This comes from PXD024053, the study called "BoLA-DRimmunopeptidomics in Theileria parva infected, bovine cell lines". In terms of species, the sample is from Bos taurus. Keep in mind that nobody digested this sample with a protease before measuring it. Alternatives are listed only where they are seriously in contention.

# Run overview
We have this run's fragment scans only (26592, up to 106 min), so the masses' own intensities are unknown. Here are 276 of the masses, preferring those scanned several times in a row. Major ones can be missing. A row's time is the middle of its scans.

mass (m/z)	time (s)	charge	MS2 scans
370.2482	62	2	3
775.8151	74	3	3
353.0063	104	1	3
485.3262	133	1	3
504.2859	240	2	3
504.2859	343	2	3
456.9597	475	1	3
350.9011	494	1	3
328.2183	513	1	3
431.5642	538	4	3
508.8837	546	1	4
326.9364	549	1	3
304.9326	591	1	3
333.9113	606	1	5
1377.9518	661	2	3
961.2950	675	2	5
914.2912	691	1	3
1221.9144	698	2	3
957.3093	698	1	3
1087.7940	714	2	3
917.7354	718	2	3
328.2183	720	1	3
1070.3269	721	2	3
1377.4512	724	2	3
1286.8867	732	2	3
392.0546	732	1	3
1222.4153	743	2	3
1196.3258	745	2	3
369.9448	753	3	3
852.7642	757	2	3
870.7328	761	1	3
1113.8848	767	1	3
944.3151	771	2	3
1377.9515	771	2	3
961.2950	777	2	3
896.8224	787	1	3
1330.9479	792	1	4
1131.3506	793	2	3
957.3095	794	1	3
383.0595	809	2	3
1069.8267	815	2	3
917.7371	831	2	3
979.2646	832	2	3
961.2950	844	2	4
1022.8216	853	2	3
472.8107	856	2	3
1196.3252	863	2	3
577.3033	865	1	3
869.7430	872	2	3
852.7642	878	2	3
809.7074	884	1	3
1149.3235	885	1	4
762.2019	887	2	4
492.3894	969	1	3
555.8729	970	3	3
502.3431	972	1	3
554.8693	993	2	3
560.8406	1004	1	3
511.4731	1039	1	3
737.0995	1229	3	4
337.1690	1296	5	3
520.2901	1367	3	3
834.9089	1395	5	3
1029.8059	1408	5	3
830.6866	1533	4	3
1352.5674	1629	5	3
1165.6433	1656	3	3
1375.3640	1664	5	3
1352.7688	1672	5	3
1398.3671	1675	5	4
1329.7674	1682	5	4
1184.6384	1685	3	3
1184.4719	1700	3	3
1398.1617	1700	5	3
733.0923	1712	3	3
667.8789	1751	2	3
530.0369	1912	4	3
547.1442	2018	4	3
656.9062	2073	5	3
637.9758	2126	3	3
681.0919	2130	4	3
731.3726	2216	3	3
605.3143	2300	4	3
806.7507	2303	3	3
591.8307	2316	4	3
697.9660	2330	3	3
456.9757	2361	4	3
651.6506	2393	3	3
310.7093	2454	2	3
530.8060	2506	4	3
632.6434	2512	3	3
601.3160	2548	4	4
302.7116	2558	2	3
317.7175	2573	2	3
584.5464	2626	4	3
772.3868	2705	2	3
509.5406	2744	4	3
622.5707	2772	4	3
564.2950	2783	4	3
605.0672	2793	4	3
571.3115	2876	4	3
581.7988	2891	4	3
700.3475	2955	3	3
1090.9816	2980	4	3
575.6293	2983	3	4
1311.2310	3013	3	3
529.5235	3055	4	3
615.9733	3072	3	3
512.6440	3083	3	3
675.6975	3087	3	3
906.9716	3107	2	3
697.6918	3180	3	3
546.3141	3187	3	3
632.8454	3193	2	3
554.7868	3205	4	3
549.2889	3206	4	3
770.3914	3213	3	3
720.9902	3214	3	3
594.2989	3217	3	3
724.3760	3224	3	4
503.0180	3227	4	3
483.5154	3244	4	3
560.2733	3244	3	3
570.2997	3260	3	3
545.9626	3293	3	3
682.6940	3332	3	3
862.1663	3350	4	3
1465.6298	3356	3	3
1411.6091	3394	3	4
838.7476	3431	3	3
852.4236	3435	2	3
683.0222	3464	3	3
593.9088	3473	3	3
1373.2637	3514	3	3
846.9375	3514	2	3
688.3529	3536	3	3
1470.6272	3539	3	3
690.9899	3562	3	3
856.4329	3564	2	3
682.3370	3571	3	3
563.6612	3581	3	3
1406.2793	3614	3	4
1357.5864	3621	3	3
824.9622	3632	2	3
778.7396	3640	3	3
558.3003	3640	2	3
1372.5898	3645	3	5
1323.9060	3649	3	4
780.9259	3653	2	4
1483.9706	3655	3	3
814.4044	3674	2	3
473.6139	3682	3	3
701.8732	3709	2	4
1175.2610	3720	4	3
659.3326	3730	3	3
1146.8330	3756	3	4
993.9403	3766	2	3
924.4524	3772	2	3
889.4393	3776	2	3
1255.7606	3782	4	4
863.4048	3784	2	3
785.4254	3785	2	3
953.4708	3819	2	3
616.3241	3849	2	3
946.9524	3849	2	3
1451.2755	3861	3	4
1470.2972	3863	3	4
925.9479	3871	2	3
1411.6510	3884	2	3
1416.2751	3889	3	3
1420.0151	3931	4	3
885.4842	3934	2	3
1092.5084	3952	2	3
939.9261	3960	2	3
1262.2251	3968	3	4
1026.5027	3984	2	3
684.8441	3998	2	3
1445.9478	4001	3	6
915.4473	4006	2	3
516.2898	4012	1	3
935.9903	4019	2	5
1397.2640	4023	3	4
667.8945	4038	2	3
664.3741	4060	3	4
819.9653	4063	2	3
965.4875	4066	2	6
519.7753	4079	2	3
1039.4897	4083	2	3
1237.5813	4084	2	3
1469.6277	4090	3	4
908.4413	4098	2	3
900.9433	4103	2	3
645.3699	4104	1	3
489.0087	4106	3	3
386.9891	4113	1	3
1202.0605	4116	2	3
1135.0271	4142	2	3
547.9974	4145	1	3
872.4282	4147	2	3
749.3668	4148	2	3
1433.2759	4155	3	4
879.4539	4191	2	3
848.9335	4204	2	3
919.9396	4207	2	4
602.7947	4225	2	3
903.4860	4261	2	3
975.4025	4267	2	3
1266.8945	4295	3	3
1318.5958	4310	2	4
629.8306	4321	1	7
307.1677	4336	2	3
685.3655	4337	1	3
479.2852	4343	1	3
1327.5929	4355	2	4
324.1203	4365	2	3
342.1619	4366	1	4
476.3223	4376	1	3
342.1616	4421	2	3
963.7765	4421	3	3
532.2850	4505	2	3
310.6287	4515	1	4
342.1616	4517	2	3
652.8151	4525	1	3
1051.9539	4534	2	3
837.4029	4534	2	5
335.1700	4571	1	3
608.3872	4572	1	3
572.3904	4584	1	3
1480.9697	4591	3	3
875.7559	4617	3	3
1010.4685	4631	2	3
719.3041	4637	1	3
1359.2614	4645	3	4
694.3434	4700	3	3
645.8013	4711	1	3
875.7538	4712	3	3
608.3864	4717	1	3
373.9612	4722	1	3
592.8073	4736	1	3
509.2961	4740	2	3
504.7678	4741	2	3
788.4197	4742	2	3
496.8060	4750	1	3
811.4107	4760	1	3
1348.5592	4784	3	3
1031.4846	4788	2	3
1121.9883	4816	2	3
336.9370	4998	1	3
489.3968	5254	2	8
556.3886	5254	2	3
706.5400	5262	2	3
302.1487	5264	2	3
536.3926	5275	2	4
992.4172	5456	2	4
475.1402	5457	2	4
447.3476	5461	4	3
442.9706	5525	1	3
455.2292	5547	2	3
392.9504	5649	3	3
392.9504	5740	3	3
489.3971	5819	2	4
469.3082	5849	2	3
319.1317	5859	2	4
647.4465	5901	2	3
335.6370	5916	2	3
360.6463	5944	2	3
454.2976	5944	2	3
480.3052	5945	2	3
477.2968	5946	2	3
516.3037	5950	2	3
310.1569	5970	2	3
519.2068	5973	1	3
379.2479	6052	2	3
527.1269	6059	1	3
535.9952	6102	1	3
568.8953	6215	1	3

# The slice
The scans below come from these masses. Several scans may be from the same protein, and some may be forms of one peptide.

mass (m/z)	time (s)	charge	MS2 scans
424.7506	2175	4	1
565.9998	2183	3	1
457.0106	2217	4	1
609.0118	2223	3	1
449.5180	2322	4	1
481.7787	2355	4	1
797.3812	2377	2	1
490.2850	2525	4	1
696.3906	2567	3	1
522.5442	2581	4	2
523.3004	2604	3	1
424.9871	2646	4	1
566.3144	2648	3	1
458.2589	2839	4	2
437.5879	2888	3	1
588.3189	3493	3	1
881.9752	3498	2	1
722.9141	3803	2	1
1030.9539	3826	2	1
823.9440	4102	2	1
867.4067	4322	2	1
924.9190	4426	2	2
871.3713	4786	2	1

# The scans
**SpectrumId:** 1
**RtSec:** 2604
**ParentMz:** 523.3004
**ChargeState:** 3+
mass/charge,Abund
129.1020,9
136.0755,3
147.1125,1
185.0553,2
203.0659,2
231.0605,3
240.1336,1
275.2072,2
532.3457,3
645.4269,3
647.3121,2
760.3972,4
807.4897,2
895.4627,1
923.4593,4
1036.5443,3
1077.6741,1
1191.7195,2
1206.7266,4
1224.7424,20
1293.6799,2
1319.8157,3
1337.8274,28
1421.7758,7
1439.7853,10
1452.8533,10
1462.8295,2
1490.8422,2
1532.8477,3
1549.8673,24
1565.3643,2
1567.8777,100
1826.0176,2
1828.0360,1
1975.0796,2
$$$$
Peptide call: DDIFRIYIKEKK, firm
Protein: Sequestosome 1 (SQSTM1, A0A3Q1LVE4)
Fragment ions: y1-H2O+ 129.1020; imm. Y 136.0755; y1+ 147.1125; a2+ 203.0659; b2+ 231.0605; y2+ 275.2072; y4+ 532.3457; y5+ 645.4269; b5+ 647.3121; b6+ 760.3972; a7+ 895.4627; b7+ 923.4593; b8+ 1036.5443; y8+ 1077.6741; y9-H2O+ 1206.7266; y9+ 1224.7424; b10+ 1293.6799; y10-H2O+ 1319.8157; y10+ 1337.8274; b11+ 1421.7758; y11+ 1452.8533; precursor+ 1567.8777

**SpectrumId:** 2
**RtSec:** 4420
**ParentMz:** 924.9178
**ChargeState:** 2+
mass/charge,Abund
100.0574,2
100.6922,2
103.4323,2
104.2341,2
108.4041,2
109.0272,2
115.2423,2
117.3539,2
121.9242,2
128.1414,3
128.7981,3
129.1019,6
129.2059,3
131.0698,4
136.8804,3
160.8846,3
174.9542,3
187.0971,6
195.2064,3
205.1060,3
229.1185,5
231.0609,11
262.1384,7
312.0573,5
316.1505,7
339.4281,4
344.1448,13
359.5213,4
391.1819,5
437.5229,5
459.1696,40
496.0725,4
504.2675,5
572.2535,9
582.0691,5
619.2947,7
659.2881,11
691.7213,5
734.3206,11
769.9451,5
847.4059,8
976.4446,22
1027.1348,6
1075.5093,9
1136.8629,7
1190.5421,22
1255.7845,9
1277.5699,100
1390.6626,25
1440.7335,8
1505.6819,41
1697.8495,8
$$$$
Peptide call: DDIDLSDVELDDLEKD, firm
Protein: Protein disulfide-isomerase A6 (PDIA6, A6QNL5)
Fragment ions: DI internal 229.1185; b2+ 231.0609; y2+ 262.1384; a3+ 316.1505; b3+ 344.1448; y3+ 391.1819; b4+ 459.1696; y4+ 504.2675; b5+ 572.2535; y5+ 619.2947; b6+ 659.2881; y6+ 734.3206; y7+ 847.4059; y8+ 976.4446; y9+ 1075.5093; y10+ 1190.5421; y11+ 1277.5699; y12+ 1390.6626; y13+ 1505.6819

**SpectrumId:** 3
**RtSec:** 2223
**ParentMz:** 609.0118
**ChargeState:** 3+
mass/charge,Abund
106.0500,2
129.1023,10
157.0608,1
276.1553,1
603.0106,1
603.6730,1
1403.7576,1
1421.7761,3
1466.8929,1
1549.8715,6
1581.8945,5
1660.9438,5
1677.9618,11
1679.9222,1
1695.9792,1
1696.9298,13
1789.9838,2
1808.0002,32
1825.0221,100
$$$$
Peptide call: KDDIFRIYIKEKKE, good
Protein: Sequestosome 1 (SQSTM1, A0A3Q1LVE4)
Fragment ions: y2+ 276.1553; precursor-H2O+++ 603.0106; b11-H2O+ 1403.7576; b11+ 1421.7761; b12+ 1549.8715; y12+ 1581.8945; b13-NH3+ 1660.9438; b13+ 1677.9618; y13+ 1696.9298; precursor+ 1825.0221

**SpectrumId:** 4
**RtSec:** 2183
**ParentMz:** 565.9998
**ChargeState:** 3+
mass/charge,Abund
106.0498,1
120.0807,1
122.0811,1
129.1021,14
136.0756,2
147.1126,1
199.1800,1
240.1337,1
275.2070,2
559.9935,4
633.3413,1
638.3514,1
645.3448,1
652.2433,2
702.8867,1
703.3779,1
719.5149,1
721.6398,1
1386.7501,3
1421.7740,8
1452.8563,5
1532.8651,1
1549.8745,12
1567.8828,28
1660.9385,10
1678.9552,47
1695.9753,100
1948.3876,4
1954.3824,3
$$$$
Compared with scan 1, this peptide measures about 128.10 Da heavier. The peaks in common include that scan's y1+, y2+ and y11+. Moved by the same mass: scan 1's b10+ to 1421.7740 (b11+ here), b11+ to 1549.8745 (b12+ here).
Peptide call: KDDIFRIYIKEKK, good
Protein: Sequestosome 1 (SQSTM1, A0A3Q1LVE4)
Fragment ions: imm. F 120.0807; y1-H2O+ 129.1021; imm. Y 136.0756; y1+ 147.1126; y2+ 275.2070; precursor-H2O+++ 559.9935; b10-NH3++ 638.3514; b11+ 1421.7740; y11+ 1452.8563; b12+ 1549.8745; y12+ 1567.8828; precursor+ 1695.9753

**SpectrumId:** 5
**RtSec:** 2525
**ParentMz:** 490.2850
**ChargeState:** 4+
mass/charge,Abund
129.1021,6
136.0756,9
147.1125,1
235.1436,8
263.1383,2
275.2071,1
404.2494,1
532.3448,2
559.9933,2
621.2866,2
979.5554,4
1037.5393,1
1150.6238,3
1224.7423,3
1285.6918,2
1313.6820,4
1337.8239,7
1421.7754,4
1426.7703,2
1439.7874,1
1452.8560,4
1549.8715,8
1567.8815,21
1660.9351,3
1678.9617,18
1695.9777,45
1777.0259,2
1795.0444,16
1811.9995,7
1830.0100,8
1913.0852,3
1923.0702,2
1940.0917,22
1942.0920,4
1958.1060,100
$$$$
Compared with scan 4, this peptide measures about 262.13 Da heavier. Recurring here: scan 4's y1+, y2+, y11+ and y12+. Shifted by that mass: scan 4's b12+ to 1811.9995 (b14+ here).
Peptide call: YVKDDIFRIYIKEKK, firm
Protein: Sequestosome 1 (SQSTM1, A0A3Q1LVE4)
Fragment ions: y1-H2O+ 129.1021; imm. Y 136.0756; y1+ 147.1125; a2+ 235.1436; b2+ 263.1383; y2+ 275.2071; y3+ 404.2494; y4+ 532.3448; b5+ 621.2866; precursor++ 979.5554; b8+ 1037.5393; b9+ 1150.6238; y9+ 1224.7423; a10+ 1285.6918; b10+ 1313.6820; y10+ 1337.8239; b11+ 1426.7703; y11+ 1452.8560; y12-H2O+ 1549.8715; y12+ 1567.8815; y13-NH3+ 1678.9617; y13+ 1695.9777; y14-H2O+ 1777.0259; y14+ 1795.0444; b14+ 1811.9995; precursor+ 1958.1060

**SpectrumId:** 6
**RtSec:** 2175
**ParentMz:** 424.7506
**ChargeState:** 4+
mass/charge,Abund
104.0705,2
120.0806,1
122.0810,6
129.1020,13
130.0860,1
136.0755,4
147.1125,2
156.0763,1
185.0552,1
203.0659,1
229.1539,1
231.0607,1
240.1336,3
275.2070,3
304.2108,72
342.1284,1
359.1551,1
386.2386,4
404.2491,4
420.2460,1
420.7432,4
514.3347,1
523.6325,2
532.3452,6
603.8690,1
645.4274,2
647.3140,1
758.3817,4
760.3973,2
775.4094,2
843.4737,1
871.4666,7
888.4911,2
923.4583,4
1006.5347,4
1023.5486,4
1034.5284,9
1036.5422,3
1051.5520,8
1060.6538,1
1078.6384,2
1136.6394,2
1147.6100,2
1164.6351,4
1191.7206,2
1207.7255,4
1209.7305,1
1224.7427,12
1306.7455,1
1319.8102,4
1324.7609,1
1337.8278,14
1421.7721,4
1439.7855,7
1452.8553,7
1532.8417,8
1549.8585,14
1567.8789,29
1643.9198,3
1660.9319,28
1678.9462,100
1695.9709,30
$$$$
The same neutral mass as scan 4, in a different charge state and at about the same time. Recurring here: that scan's b11+, b12+, y1+, y2+, y11+ and y12+.
Peptide call: KDDIFRIYIKEKK, firm
Protein: Sequestosome 1 (SQSTM1, A0A3Q1LVE4)
Fragment ions: imm. F 120.0806; y1-H2O+ 129.1020; y1-NH3+ 130.0860; imm. Y 136.0755; y1+ 147.1125; y2+ 275.2070; b3-NH3+ 342.1284; b3+ 359.1551; y3-H2O+ 386.2386; y3+ 404.2491; precursor-H2O++++ 420.2460; y4-H2O+ 514.3347; y4+ 532.3452; y9-H2O++ 603.8690; y5+ 645.4274; b6-NH3+ 758.3817; b6+ 775.4094; b7-NH3+ 871.4666; b7+ 888.4911; b8-NH3+ 1034.5284; b8+ 1051.5520; y8-NH3+ 1060.6538; a9+ 1136.6394; b9-NH3+ 1147.6100; b9+ 1164.6351; y9-NH3+ 1207.7255; y9+ 1224.7427; y10-H2O+ 1319.8102; y10+ 1337.8278; b11+ 1421.7721; y11+ 1452.8553; b12-NH3+ 1532.8417; b12+ 1549.8585; y12+ 1567.8789; precursor+ 1695.9709

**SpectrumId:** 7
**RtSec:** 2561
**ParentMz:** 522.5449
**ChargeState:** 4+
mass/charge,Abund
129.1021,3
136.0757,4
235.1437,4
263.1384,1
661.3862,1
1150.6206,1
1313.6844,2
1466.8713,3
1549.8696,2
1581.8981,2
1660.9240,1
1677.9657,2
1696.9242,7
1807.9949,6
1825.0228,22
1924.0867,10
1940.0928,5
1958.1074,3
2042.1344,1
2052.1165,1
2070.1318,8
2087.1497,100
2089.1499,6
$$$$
Against scan 5, the neutral mass is about 129.04 Da heavier. The peaks in common include that scan's b2+, b9+ and b10+. Moved by the same mass: scan 5's y4+ to 661.3862 (y5+ here), y10+ to 1466.8713 (y11+ here), y11+ to 1581.8981 (y12+ here), y12+ to 1696.9242 (y13+ here), y13+ to 1825.0228 (y14+ here).
Peptide call: YVKDDIFRIYIKEKKE, firm
Protein: Sequestosome 1 (SQSTM1, A0A3Q1LVE4)
Fragment ions: imm. Y 136.0757; a2+ 235.1437; b2+ 263.1384; y5+ 661.3862; b9+ 1150.6206; b10+ 1313.6844; y11+ 1466.8713; y12+ 1581.8981; y13+ 1696.9242; y14-NH3+ 1807.9949; y14+ 1825.0228; y15+ 1924.0867; b15+ 1940.0928; precursor+ 2087.1497

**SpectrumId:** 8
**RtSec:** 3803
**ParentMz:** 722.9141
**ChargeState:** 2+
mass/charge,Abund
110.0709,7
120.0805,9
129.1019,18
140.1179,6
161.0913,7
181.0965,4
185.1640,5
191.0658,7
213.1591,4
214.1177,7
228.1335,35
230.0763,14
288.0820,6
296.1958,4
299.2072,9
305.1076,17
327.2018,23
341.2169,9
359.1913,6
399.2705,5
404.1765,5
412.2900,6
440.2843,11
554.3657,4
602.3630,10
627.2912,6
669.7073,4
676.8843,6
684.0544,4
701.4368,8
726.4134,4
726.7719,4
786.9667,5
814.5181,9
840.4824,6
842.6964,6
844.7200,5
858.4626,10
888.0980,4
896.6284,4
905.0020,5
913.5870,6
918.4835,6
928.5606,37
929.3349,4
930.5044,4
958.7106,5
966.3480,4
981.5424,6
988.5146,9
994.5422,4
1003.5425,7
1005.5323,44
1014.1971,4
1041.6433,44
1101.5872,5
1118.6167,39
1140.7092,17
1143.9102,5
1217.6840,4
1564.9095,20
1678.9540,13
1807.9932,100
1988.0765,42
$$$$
Peptide call: AGVVLFNKVLVNDG, firm
Protein: EMILIN-2 (EMILIN2, A0A3Q1LL18)
Fragment ions: imm. F 120.0805; VL-CO internal 185.1640; y2+ 191.0658; VL internal 213.1591; VN internal 214.1177; b3+ 228.1335; ND internal 230.0763; y3-NH3+ 288.0820; a4+ 299.2072; y3+ 305.1076; b4+ 327.2018; y4+ 404.1765; a5+ 412.2900; b5+ 440.2843; b13-NH3++ 676.8843; y7-H2O+ 726.4134; y8+ 858.4626; b9+ 928.5606; y9-NH3+ 988.5146; y9+ 1005.5323; b10+ 1041.6433; y10-NH3+ 1101.5872; y10+ 1118.6167; b11+ 1140.7092; y11+ 1217.6840
Likely interfering peptide: KDAGQISGLNVLRVINEPTAA (3+, m/z 722.74): y2+ 161.0913; y4+ 359.1913; b15+ 1564.9095; b16+ 1678.9540; b17+ 1807.9932

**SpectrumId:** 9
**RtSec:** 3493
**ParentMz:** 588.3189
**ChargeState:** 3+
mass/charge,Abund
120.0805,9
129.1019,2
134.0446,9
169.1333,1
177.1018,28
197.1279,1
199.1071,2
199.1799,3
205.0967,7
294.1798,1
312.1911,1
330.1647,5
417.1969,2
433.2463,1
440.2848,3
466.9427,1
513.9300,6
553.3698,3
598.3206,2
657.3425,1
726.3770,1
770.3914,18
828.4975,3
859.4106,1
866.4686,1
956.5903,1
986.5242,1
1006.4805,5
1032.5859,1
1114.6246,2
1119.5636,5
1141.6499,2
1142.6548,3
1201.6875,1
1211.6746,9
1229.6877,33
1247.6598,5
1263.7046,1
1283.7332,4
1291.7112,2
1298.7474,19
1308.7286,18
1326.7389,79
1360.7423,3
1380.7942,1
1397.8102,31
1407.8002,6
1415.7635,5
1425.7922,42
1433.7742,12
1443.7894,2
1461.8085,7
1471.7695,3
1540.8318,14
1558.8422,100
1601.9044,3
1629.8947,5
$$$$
Peptide call: GFPTIKIFQKGESPVD, firm
Protein: Protein disulfide-isomerase A6 (PDIA6, A6QNL5)
Fragment ions: imm. F 120.0805; y1+ 134.0446; PV-CO internal 169.1333; a2+ 177.1018; PV internal 197.1279; PT internal 199.1071; b2+ 205.0967; PTI-H2O internal 294.1798; PTI internal 312.1911; y3+ 330.1647; y4+ 417.1969; PTIK internal 440.2848; PTIKI internal 553.3698; y8+ 859.4106; y9+ 1006.4805; b9+ 1032.5859; y10+ 1119.5636; y11+ 1247.6598; y12+ 1360.7423; b13-H2O+ 1415.7635; b13+ 1433.7742; y13-H2O+ 1443.7894; y14-H2O+ 1540.8318; y14+ 1558.8422; a15+ 1601.9044; b15+ 1629.8947

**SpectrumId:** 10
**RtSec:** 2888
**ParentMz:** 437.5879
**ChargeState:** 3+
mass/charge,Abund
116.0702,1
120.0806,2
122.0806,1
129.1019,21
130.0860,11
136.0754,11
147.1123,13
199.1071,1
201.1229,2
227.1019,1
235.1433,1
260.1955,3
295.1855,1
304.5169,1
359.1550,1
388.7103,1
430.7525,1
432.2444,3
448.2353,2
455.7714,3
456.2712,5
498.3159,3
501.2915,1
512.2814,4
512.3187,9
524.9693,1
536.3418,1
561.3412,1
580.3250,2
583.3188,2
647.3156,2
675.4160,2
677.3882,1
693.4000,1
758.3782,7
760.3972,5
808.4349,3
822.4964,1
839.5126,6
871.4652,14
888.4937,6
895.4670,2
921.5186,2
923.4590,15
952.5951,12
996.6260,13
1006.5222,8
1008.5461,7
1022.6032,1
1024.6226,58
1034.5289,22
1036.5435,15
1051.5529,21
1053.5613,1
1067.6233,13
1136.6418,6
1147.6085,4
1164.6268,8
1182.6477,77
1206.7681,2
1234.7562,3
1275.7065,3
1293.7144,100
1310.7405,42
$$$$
Against scan 6, this peptide measures about 385.23 Da lighter. The peaks in common include that scan's b3+, b7+, b8+, b9+ and y1+. Moved by the same mass: scan 6's y5+ to 260.1955 (y2+ here), y9+ to 839.5126 (y6+ here), y10+ to 952.5951 (y7+ here), y11+ to 1067.6233 (y8+ here), y12+ to 1182.6477 (y9+ here).
Peptide call: KDDIFRIYIK, firm
Protein: Sequestosome 1 (SQSTM1, A0A3Q1LVE4)
Fragment ions: imm. F 120.0806; y1-H2O+ 129.1019; y1-NH3+ 130.0860; imm. Y 136.0754; y1+ 147.1123; b2-NH3+ 227.1019; y2+ 260.1955; b3+ 359.1550; y4+ 536.3418; FRIY internal 580.3250; y9-NH3++ 583.3188; y5-NH3+ 675.4160; b6-NH3+ 758.3782; y6+ 839.5126; b7-NH3+ 871.4652; b7+ 888.4937; y7+ 952.5951; b8-NH3+ 1034.5289; b8+ 1051.5529; y8+ 1067.6233; a9+ 1136.6418; b9-NH3+ 1147.6085; b9+ 1164.6268; y9+ 1182.6477; precursor+ 1310.7405

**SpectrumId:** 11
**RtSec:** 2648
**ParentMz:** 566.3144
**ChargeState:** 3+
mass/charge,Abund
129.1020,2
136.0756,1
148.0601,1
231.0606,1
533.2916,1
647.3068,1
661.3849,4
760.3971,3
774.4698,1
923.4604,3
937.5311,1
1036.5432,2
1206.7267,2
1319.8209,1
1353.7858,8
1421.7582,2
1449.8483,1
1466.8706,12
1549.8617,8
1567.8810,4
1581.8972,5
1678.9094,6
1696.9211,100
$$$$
Compared with scan 3, this peptide measures about 128.09 Da lighter. Shared peaks include that scan's y12+. Shifted by that mass: that scan's b13+ to 1549.8617 (b12+ here), y2+ to 148.0601 (y1+ here).
Peptide call: DDIFRIYIKEKKE, firm
Protein: Sequestosome 1 (SQSTM1, A0A3Q1LVE4)
Fragment ions: imm. Y 136.0756; y1+ 148.0601; b2+ 231.0606; y4+ 533.2916; b5+ 647.3068; y5+ 661.3849; b6+ 760.3971; y6+ 774.4698; b7+ 923.4604; y7+ 937.5311; b8+ 1036.5432; y9+ 1206.7267; y10+ 1353.7858; y11-NH3+ 1449.8483; y11+ 1466.8706; b12+ 1549.8617; y12+ 1581.8972; precursor+ 1696.9211

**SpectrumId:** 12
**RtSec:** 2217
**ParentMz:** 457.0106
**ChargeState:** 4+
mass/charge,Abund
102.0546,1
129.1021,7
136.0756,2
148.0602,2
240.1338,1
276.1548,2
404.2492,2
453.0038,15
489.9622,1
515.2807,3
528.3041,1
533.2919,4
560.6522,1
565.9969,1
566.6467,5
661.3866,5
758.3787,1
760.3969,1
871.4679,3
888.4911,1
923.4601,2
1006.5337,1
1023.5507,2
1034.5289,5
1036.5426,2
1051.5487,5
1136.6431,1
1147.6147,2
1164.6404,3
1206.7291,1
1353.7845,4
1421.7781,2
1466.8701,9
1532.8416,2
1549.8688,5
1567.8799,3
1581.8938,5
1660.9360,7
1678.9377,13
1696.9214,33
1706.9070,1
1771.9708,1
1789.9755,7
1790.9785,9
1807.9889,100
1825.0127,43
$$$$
Same neutral mass as scan 3, in a different charge state and at about the same time. The peaks in common include scan 3's b11+, b12+, y2+, y12+ and y13+.
Peptide call: KDDIFRIYIKEKKE, firm
Protein: Sequestosome 1 (SQSTM1, A0A3Q1LVE4)
Fragment ions: imm. E 102.0546; imm. Y 136.0756; y1+ 148.0602; y2+ 276.1548; y3+ 404.2492; y4-H2O+ 515.2807; y4+ 533.2919; y5+ 661.3866; b6-NH3+ 758.3787; b7-NH3+ 871.4679; b7+ 888.4911; b8-NH3+ 1034.5289; b8+ 1051.5487; a9+ 1136.6431; b9-NH3+ 1147.6147; b9+ 1164.6404; y10+ 1353.7845; b11+ 1421.7781; y11+ 1466.8701; b12-NH3+ 1532.8416; b12+ 1549.8688; y12+ 1581.8938; b13-NH3+ 1660.9360; y13+ 1696.9214; precursor+ 1825.0127

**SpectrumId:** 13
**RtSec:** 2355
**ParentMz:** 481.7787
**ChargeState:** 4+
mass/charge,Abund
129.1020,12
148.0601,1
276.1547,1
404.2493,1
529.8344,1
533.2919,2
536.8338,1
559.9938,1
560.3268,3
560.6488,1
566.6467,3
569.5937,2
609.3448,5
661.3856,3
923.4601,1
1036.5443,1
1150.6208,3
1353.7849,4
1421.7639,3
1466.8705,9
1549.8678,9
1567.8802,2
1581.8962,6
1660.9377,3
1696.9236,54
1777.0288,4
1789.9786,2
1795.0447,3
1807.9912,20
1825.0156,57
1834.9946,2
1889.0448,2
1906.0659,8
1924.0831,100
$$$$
Relative to scan 3, the neutral mass is about 99.07 Da heavier. Recurring here: that scan's y2+, y12+ and y13+. Moved by the same mass: that scan's b13+ to 1777.0288 (b14+ here).
Peptide call: VKDDIFRIYIKEKKE, firm
Protein: Sequestosome 1 (SQSTM1, A0A3Q1LVE4)
Fragment ions: y1+ 148.0601; y2+ 276.1547; y3+ 404.2493; y4+ 533.2919; y5+ 661.3856; b9+ 1150.6208; y10+ 1353.7849; y11+ 1466.8705; y12+ 1581.8962; y13+ 1696.9236; b14+ 1777.0288; y14-NH3+ 1807.9912; y14+ 1825.0156; precursor+ 1924.0831

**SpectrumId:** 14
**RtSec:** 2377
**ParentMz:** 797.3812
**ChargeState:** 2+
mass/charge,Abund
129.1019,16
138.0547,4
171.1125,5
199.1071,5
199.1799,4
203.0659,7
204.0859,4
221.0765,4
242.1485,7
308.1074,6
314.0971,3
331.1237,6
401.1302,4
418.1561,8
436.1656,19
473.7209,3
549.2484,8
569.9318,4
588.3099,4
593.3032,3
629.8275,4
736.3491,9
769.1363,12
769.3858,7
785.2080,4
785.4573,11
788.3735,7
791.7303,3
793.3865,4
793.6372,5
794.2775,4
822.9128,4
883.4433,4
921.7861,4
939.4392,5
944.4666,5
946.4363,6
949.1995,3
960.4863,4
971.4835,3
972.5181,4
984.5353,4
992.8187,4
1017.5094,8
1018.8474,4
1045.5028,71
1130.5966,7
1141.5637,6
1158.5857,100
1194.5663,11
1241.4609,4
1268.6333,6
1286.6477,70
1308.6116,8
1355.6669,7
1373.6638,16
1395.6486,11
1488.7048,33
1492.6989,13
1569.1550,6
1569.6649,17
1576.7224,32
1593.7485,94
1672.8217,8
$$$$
Peptide call: TPSNFNREVIQSDS, firm
Protein: Protein disulfide-isomerase A6 (PDIA6, A6QNL5)
Fragment ions: a2+ 171.1125; b2+ 199.1071; y2-H2O+ 203.0659; y2+ 221.0765; IQ internal 242.1485; y3+ 308.1074; QSD internal 331.1237; y4-H2O+ 418.1561; y4+ 436.1656; b8++ 473.7209; y5+ 549.2484; b13-NH3++ 736.3491; precursor-H2O++ 788.3735; b8+ 946.4363; a9+ 1017.5094; b9+ 1045.5028; a10+ 1130.5966; b10-NH3+ 1141.5637; b10+ 1158.5857; y10+ 1194.5663; b11-H2O+ 1268.6333; b11+ 1286.6477; y11+ 1308.6116; b12-H2O+ 1355.6669; b12+ 1373.6638; y12+ 1395.6486; b13+ 1488.7048; y13+ 1492.6989; precursor+ 1593.7485

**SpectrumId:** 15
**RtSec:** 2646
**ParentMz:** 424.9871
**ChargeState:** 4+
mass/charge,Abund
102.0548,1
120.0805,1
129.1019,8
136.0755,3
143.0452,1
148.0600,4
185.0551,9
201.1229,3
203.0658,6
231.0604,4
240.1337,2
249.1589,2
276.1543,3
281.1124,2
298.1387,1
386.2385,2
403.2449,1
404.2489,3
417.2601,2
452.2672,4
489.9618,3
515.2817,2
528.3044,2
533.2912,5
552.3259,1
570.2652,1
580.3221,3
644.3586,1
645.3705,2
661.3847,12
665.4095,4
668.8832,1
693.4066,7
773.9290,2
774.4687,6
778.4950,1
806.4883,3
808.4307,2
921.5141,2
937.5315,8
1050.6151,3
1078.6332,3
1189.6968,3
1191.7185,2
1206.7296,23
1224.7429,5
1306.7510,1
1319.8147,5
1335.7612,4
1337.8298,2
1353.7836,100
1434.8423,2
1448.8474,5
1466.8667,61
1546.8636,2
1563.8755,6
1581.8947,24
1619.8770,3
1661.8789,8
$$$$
Same neutral mass as scan 11, at another charge and at about the same time. Recurring here: that scan's y1+, y4+, y5+, y6+, y7+, y10+, y11+ and y12+.
Peptide call: DDIFRIYIKEKKE, firm
Protein: Sequestosome 1 (SQSTM1, A0A3Q1LVE4)
Fragment ions: imm. E 102.0548; imm. F 120.0805; imm. Y 136.0755; y1+ 148.0600; a2+ 203.0658; b2+ 231.0604; y2+ 276.1543; y3-H2O+ 386.2385; y3+ 404.2489; IFR internal 417.2601; y4-H2O+ 515.2817; y4+ 533.2912; FRIY internal 580.3221; y5-NH3+ 644.3586; y5+ 661.3847; y10-NH3++ 668.8832; y6+ 774.4687; y7+ 937.5315; y8+ 1050.6151; y9-NH3+ 1189.6968; y10-H2O+ 1335.7612; y10+ 1353.7836; y11-H2O+ 1448.8474; y11+ 1466.8667; y12-H2O+ 1563.8755; y12+ 1581.8947

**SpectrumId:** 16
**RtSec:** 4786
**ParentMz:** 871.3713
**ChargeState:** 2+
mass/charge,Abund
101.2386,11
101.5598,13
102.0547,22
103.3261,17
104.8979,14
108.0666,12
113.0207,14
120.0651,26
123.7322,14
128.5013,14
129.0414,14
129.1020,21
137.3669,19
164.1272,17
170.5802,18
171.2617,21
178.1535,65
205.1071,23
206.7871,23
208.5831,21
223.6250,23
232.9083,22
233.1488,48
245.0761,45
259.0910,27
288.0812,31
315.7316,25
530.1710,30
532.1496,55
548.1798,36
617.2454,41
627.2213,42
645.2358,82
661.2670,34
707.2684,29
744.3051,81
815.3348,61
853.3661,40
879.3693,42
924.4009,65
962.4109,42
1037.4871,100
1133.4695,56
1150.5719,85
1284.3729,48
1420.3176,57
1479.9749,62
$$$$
Peptide call: DEDGDLVAFSSDEELT, firm
Protein: Sequestosome 1 (SQSTM1, A0A3Q1LVE4)
Fragment ions: y1-H2O+ 102.0547; y1+ 120.0651; y2+ 233.1488; b2+ 245.0761; DGD internal 288.0812; b5+ 532.1496; b6-H2O+ 627.2213; b6+ 645.2358; b7+ 744.3051; b8+ 815.3348; b9+ 962.4109

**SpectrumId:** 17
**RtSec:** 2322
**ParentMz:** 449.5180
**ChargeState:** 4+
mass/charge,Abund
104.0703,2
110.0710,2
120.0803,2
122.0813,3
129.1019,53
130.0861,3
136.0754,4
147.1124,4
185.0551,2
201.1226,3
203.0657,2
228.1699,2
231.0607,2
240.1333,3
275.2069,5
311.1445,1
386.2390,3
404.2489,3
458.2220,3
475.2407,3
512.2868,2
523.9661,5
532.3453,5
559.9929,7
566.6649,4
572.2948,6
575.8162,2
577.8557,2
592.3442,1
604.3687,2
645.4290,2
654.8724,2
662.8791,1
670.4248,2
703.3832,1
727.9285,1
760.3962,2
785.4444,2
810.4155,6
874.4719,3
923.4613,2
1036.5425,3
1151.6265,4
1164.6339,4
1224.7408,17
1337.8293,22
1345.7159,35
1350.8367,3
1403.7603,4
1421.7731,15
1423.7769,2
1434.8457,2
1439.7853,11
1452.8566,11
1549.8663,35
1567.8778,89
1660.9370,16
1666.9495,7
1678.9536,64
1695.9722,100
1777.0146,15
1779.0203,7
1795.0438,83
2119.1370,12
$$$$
Relative to scan 4, this peptide measures about 99.07 Da heavier. The peaks in common include that scan's y1+, y2+, y11+ and y12+.
Peptide call: VKDDIFRIYIKEKK, firm
Protein: Sequestosome 1 (SQSTM1, A0A3Q1LVE4)
Fragment ions: imm. F 120.0803; y1-H2O+ 129.1019; y1-NH3+ 130.0861; imm. Y 136.0754; y1+ 147.1124; DD-CO internal 203.0657; b2+ 228.1699; DD internal 231.0607; y2+ 275.2069; y3-H2O+ 386.2390; y3+ 404.2489; b4+ 458.2220; y4+ 532.3453; b9++ 575.8162; y9-NH3++ 604.3687; y5+ 645.4290; b7+ 874.4719; y9+ 1224.7408; y10+ 1337.8293; y11-H2O+ 1434.8457; y11+ 1452.8566; y12-H2O+ 1549.8663; y12+ 1567.8778; y13-NH3+ 1678.9536; y13+ 1695.9722; precursor+ 1795.0438

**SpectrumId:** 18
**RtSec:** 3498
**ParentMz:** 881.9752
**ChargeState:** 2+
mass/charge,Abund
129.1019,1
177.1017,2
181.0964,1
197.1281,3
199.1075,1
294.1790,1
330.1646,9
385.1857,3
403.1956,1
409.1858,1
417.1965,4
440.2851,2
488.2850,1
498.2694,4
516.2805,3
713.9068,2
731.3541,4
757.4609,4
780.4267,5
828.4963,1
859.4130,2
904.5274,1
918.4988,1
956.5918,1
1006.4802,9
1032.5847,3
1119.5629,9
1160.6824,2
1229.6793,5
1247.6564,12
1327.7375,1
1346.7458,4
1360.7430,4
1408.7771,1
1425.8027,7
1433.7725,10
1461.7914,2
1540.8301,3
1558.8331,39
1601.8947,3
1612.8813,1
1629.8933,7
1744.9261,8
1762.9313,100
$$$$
The same neutral mass as scan 9, at another charge and at about the same time. Shared peaks include that scan's y3+, y4+, y8+, y9+, y10+, y11+, y12+ and y14+.
Peptide call: GFPTIKIFQKGESPVD, firm
Protein: Protein disulfide-isomerase A6 (PDIA6, A6QNL5)
Fragment ions: a2+ 177.1017; PT-H2O internal 181.0964; PV internal 197.1281; PT internal 199.1075; y3+ 330.1646; b4-H2O+ 385.1857; b4+ 403.1956; y4+ 417.1965; PTIK internal 440.2851; a5+ 488.2850; b5-H2O+ 498.2694; b5+ 516.2805; y7+ 731.3541; b7+ 757.4609; y8+ 859.4130; b8+ 904.5274; y9+ 1006.4802; b9+ 1032.5847; y10+ 1119.5629; b10+ 1160.6824; y11+ 1247.6564; b12+ 1346.7458; y12+ 1360.7430; b13+ 1433.7725; y13+ 1461.7914; y14-H2O+ 1540.8301; y14+ 1558.8331; a15+ 1601.8947; b15-NH3+ 1612.8813; b15+ 1629.8933; precursor+ 1762.9313

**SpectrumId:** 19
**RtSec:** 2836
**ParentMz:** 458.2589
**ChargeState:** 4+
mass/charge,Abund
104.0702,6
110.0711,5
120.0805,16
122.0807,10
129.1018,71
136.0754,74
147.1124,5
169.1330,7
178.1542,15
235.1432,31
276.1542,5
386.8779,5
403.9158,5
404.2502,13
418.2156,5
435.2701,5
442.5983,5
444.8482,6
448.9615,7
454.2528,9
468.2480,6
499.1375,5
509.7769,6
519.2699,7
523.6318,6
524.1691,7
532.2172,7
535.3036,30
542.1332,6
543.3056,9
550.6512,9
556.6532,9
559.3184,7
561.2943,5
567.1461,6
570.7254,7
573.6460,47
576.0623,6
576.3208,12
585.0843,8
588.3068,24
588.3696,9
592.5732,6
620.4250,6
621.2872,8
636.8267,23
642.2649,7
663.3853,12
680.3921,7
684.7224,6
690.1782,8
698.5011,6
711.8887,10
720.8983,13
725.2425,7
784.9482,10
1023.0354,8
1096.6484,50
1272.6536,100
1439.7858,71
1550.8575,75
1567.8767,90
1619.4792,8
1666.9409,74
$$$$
Against scan 5, the neutral mass is about 128.10 Da lighter. The peaks in common include that scan's b5+ and y1+. Moved by the same mass: that scan's y4+ to 404.2502 (y3+ here), y9+ to 1096.6484 (y8+ here), y12+ to 1439.7858 (y11+ here), y13+ to 1567.8767 (y12+ here), y14+ to 1666.9409 (y13+ here).
Peptide call: YVKDDIFRIYIKEK, firm
Protein: Sequestosome 1 (SQSTM1, A0A3Q1LVE4)
Fragment ions: imm. F 120.0805; y1-H2O+ 129.1018; imm. Y 136.0754; y1+ 147.1124; a2+ 235.1432; y2+ 276.1542; y9+++ 403.9158; y3+ 404.2502; b8++ 519.2699; b5+ 621.2872; y5+ 680.3921; y11-NH3++ 711.8887; y8+ 1096.6484; y11+ 1439.7858; y12-NH3+ 1550.8575; y12+ 1567.8767; y13+ 1666.9409

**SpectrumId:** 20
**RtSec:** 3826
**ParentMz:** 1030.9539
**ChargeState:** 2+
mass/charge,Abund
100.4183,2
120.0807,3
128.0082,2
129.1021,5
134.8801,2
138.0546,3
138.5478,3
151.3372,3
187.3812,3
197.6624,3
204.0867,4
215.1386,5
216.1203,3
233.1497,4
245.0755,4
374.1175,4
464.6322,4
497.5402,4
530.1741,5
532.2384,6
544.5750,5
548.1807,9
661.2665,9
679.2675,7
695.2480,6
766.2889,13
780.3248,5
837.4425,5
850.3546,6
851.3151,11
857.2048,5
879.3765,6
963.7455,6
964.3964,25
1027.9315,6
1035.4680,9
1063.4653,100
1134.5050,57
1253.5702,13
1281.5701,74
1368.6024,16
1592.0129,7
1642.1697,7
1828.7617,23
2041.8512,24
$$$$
Relative to scan 16, this peptide measures about 319.17 Da heavier. The peaks in common include that scan's y2+. Moved by the same mass: scan 16's b5+ to 851.3151 (b7+ here), b6+ to 964.3964 (b8+ here), b7+ to 1063.4653 (b9+ here), b8+ to 1134.5050 (b10+ here), b9+ to 1281.5701 (b11+ here).
Peptide call: YRDEDGDLVAFSSDEELT, firm
Protein: Sequestosome 1 (SQSTM1, A0A3Q1LVE4)
Fragment ions: imm. F 120.0807; y2-H2O+ 215.1386; y2+ 233.1497; DE internal 245.0755; DEE internal 374.1175; b9++ 532.2384; b5+ 679.2675; y7+ 780.3248; b15++ 850.3546; b7+ 851.3151; b8+ 964.3964; a9+ 1035.4680; b9+ 1063.4653; b10+ 1134.5050; a11+ 1253.5702; b11+ 1281.5701; b12+ 1368.6024; b16+ 1828.7617

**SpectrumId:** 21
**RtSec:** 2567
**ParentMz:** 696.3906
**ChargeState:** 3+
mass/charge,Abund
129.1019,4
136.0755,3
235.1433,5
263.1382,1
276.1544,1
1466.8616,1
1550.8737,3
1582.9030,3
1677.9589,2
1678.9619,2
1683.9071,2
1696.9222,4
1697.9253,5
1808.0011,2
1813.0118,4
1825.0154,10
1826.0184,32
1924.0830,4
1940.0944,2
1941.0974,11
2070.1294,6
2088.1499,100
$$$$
Same neutral mass as scan 7, in a different charge state and at about the same time. Shared peaks include scan 7's b2+, b15+, y11+, y13+, y14+ and y15+.
Peptide call: YVKDDIFRIYIKEKKE, good
Protein: Sequestosome 1 (SQSTM1, A0A3Q1LVE4)
Fragment ions: imm. Y 136.0755; a2+ 235.1433; b2+ 263.1382; y2+ 276.1544; y11+ 1466.8616; b13+ 1683.9071; y13+ 1696.9222; y13+ 13C 1697.9253; y14-NH3+ 1808.0011; y14+ 1825.0154; y15+ 1924.0830; b15+ 1940.0944

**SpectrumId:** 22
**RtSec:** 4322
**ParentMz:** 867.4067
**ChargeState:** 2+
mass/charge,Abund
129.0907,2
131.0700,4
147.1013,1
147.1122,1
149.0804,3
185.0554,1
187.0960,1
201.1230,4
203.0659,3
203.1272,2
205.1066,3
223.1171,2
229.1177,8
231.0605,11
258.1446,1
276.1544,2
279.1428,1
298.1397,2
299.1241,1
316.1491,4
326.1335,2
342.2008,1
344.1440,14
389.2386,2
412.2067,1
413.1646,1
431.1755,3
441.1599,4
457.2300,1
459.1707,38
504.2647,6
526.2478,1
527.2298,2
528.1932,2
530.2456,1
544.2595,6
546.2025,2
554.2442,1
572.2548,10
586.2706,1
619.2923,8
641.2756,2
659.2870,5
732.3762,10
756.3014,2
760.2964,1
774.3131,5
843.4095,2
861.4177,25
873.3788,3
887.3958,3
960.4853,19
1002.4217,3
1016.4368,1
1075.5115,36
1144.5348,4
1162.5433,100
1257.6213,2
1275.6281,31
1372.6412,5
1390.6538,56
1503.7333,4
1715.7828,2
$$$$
Against scan 2, this peptide measures about 115.02 Da lighter. Recurring here: scan 2's b2+, b3+, b4+, b5+ and b6+. Shifted by that mass: that scan's y2+ to 147.1122 (y1+ here), y3+ to 276.1544 (y2+ here), y4+ to 389.2386 (y3+ here), y5+ to 504.2647 (y4+ here), y6+ to 619.2923 (y5+ here).
Peptide call: DDIDLSDVELDDLEK, firm
Protein: Protein disulfide-isomerase A6 (PDIA6, A6QNL5)
Fragment ions: y1+ 147.1122; LS internal 201.1230; a2+ 203.0659; DI internal 229.1177; b2+ 231.0605; y2-H2O+ 258.1446; y2+ 276.1544; a3+ 316.1491; b3-H2O+ 326.1335; IDL internal 342.2008; b3+ 344.1440; y3+ 389.2386; a4+ 431.1755; b4-H2O+ 441.1599; DIDL internal 457.2300; b4+ 459.1707; y4+ 504.2647; a5+ 544.2595; b5-H2O+ 554.2442; b5+ 572.2548; y5+ 619.2923; b6-H2O+ 641.2756; b6+ 659.2870; y6+ 732.3762; b7-H2O+ 756.3014; b7+ 774.3131; y7-H2O+ 843.4095; y7+ 861.4177; b8+ 873.3788; y8+ 960.4853; b9+ 1002.4217; y9+ 1075.5115; y10-H2O+ 1144.5348; y10+ 1162.5433; y11-H2O+ 1257.6213; y11+ 1275.6281; y12-H2O+ 1372.6412; y12+ 1390.6538; y13+ 1503.7333

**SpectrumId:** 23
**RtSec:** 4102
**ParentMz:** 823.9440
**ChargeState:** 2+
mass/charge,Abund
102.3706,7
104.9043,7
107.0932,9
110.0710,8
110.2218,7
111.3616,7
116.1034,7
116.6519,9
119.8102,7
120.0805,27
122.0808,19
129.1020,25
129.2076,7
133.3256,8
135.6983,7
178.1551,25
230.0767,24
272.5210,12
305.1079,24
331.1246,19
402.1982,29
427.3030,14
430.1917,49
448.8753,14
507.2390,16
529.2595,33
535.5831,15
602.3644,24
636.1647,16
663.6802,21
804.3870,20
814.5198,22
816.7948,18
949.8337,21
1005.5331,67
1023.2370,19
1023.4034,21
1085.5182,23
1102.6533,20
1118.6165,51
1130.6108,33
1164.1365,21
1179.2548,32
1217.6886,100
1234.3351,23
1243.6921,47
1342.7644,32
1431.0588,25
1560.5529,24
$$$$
Against scan 8, this peptide measures about 202.06 Da heavier. The peaks in common include scan 8's y3+, y9+, y10+ and y11+. Shifted by that mass: that scan's b3+ to 430.1917 (b5+ here), b4+ to 529.2595 (b6+ here), b9+ to 1130.6108 (b11+ here), b10+ to 1243.6921 (b12+ here), b11+ to 1342.7644 (b13+ here).
Peptide call: SDAGVVLFNKVLVNDG, good
Protein: EMILIN-2 (EMILIN2, A0A3Q1LL18)
Fragment ions: imm. F 120.0805; ND internal 230.0767; y3+ 305.1079; b4+ 331.1246; a5+ 402.1982; b5+ 430.1917; b6+ 529.2595; y9+ 1005.5331; y10+ 1118.6165; b11+ 1130.6108; y11+ 1217.6886; b12+ 1243.6921; b13+ 1342.7644

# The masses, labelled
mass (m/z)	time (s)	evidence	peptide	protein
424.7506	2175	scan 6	KDDIFRIYIKEKK	SQSTM1
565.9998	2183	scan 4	KDDIFRIYIKEKK	SQSTM1
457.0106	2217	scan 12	KDDIFRIYIKEKKE	SQSTM1
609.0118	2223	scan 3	KDDIFRIYIKEKKE	SQSTM1
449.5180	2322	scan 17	VKDDIFRIYIKEKK	SQSTM1
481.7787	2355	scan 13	VKDDIFRIYIKEKKE	SQSTM1
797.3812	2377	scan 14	TPSNFNREVIQSDS	PDIA6
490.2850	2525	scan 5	YVKDDIFRIYIKEKK	SQSTM1
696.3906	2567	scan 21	YVKDDIFRIYIKEKKE	SQSTM1
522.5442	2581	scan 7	YVKDDIFRIYIKEKKE	SQSTM1
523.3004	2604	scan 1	DDIFRIYIKEKK	SQSTM1
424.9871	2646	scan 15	DDIFRIYIKEKKE	SQSTM1
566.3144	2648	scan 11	DDIFRIYIKEKKE	SQSTM1
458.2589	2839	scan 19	YVKDDIFRIYIKEK	SQSTM1
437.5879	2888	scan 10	KDDIFRIYIK	SQSTM1
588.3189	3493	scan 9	GFPTIKIFQKGESPVD	PDIA6
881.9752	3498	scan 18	GFPTIKIFQKGESPVD	PDIA6
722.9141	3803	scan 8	AGVVLFNKVLVNDG	EMILIN2
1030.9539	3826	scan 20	YRDEDGDLVAFSSDEELT	SQSTM1
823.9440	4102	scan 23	SDAGVVLFNKVLVNDG	EMILIN2
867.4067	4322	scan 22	DDIDLSDVELDDLEK	PDIA6
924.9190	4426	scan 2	DDIDLSDVELDDLEKD	PDIA6
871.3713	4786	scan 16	DEDGDLVAFSSDEELT	SQSTM1

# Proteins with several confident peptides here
- Scans 1, 3, 4, 5, 6, 7, 10, 11, 12, 13, 15, 16, 17, 19, 20 and 21: 12 peptides of Sequestosome 1 (SQSTM1, A0A3Q1LVE4). These scans cover residues 67-84 and 89-104 of its 442 residues.
- Scans 2, 9, 14, 18 and 22: 4 peptides of Protein disulfide-isomerase A6 (PDIA6, A6QNL5). These scans cover residues 44-57, 249-264 and 436-451 of its 453 residues.
- Scans 8 and 23: 2 peptides of EMILIN-2 (EMILIN2, A0A3Q1LL18). These scans cover residues 943-958 of its 1077 residues.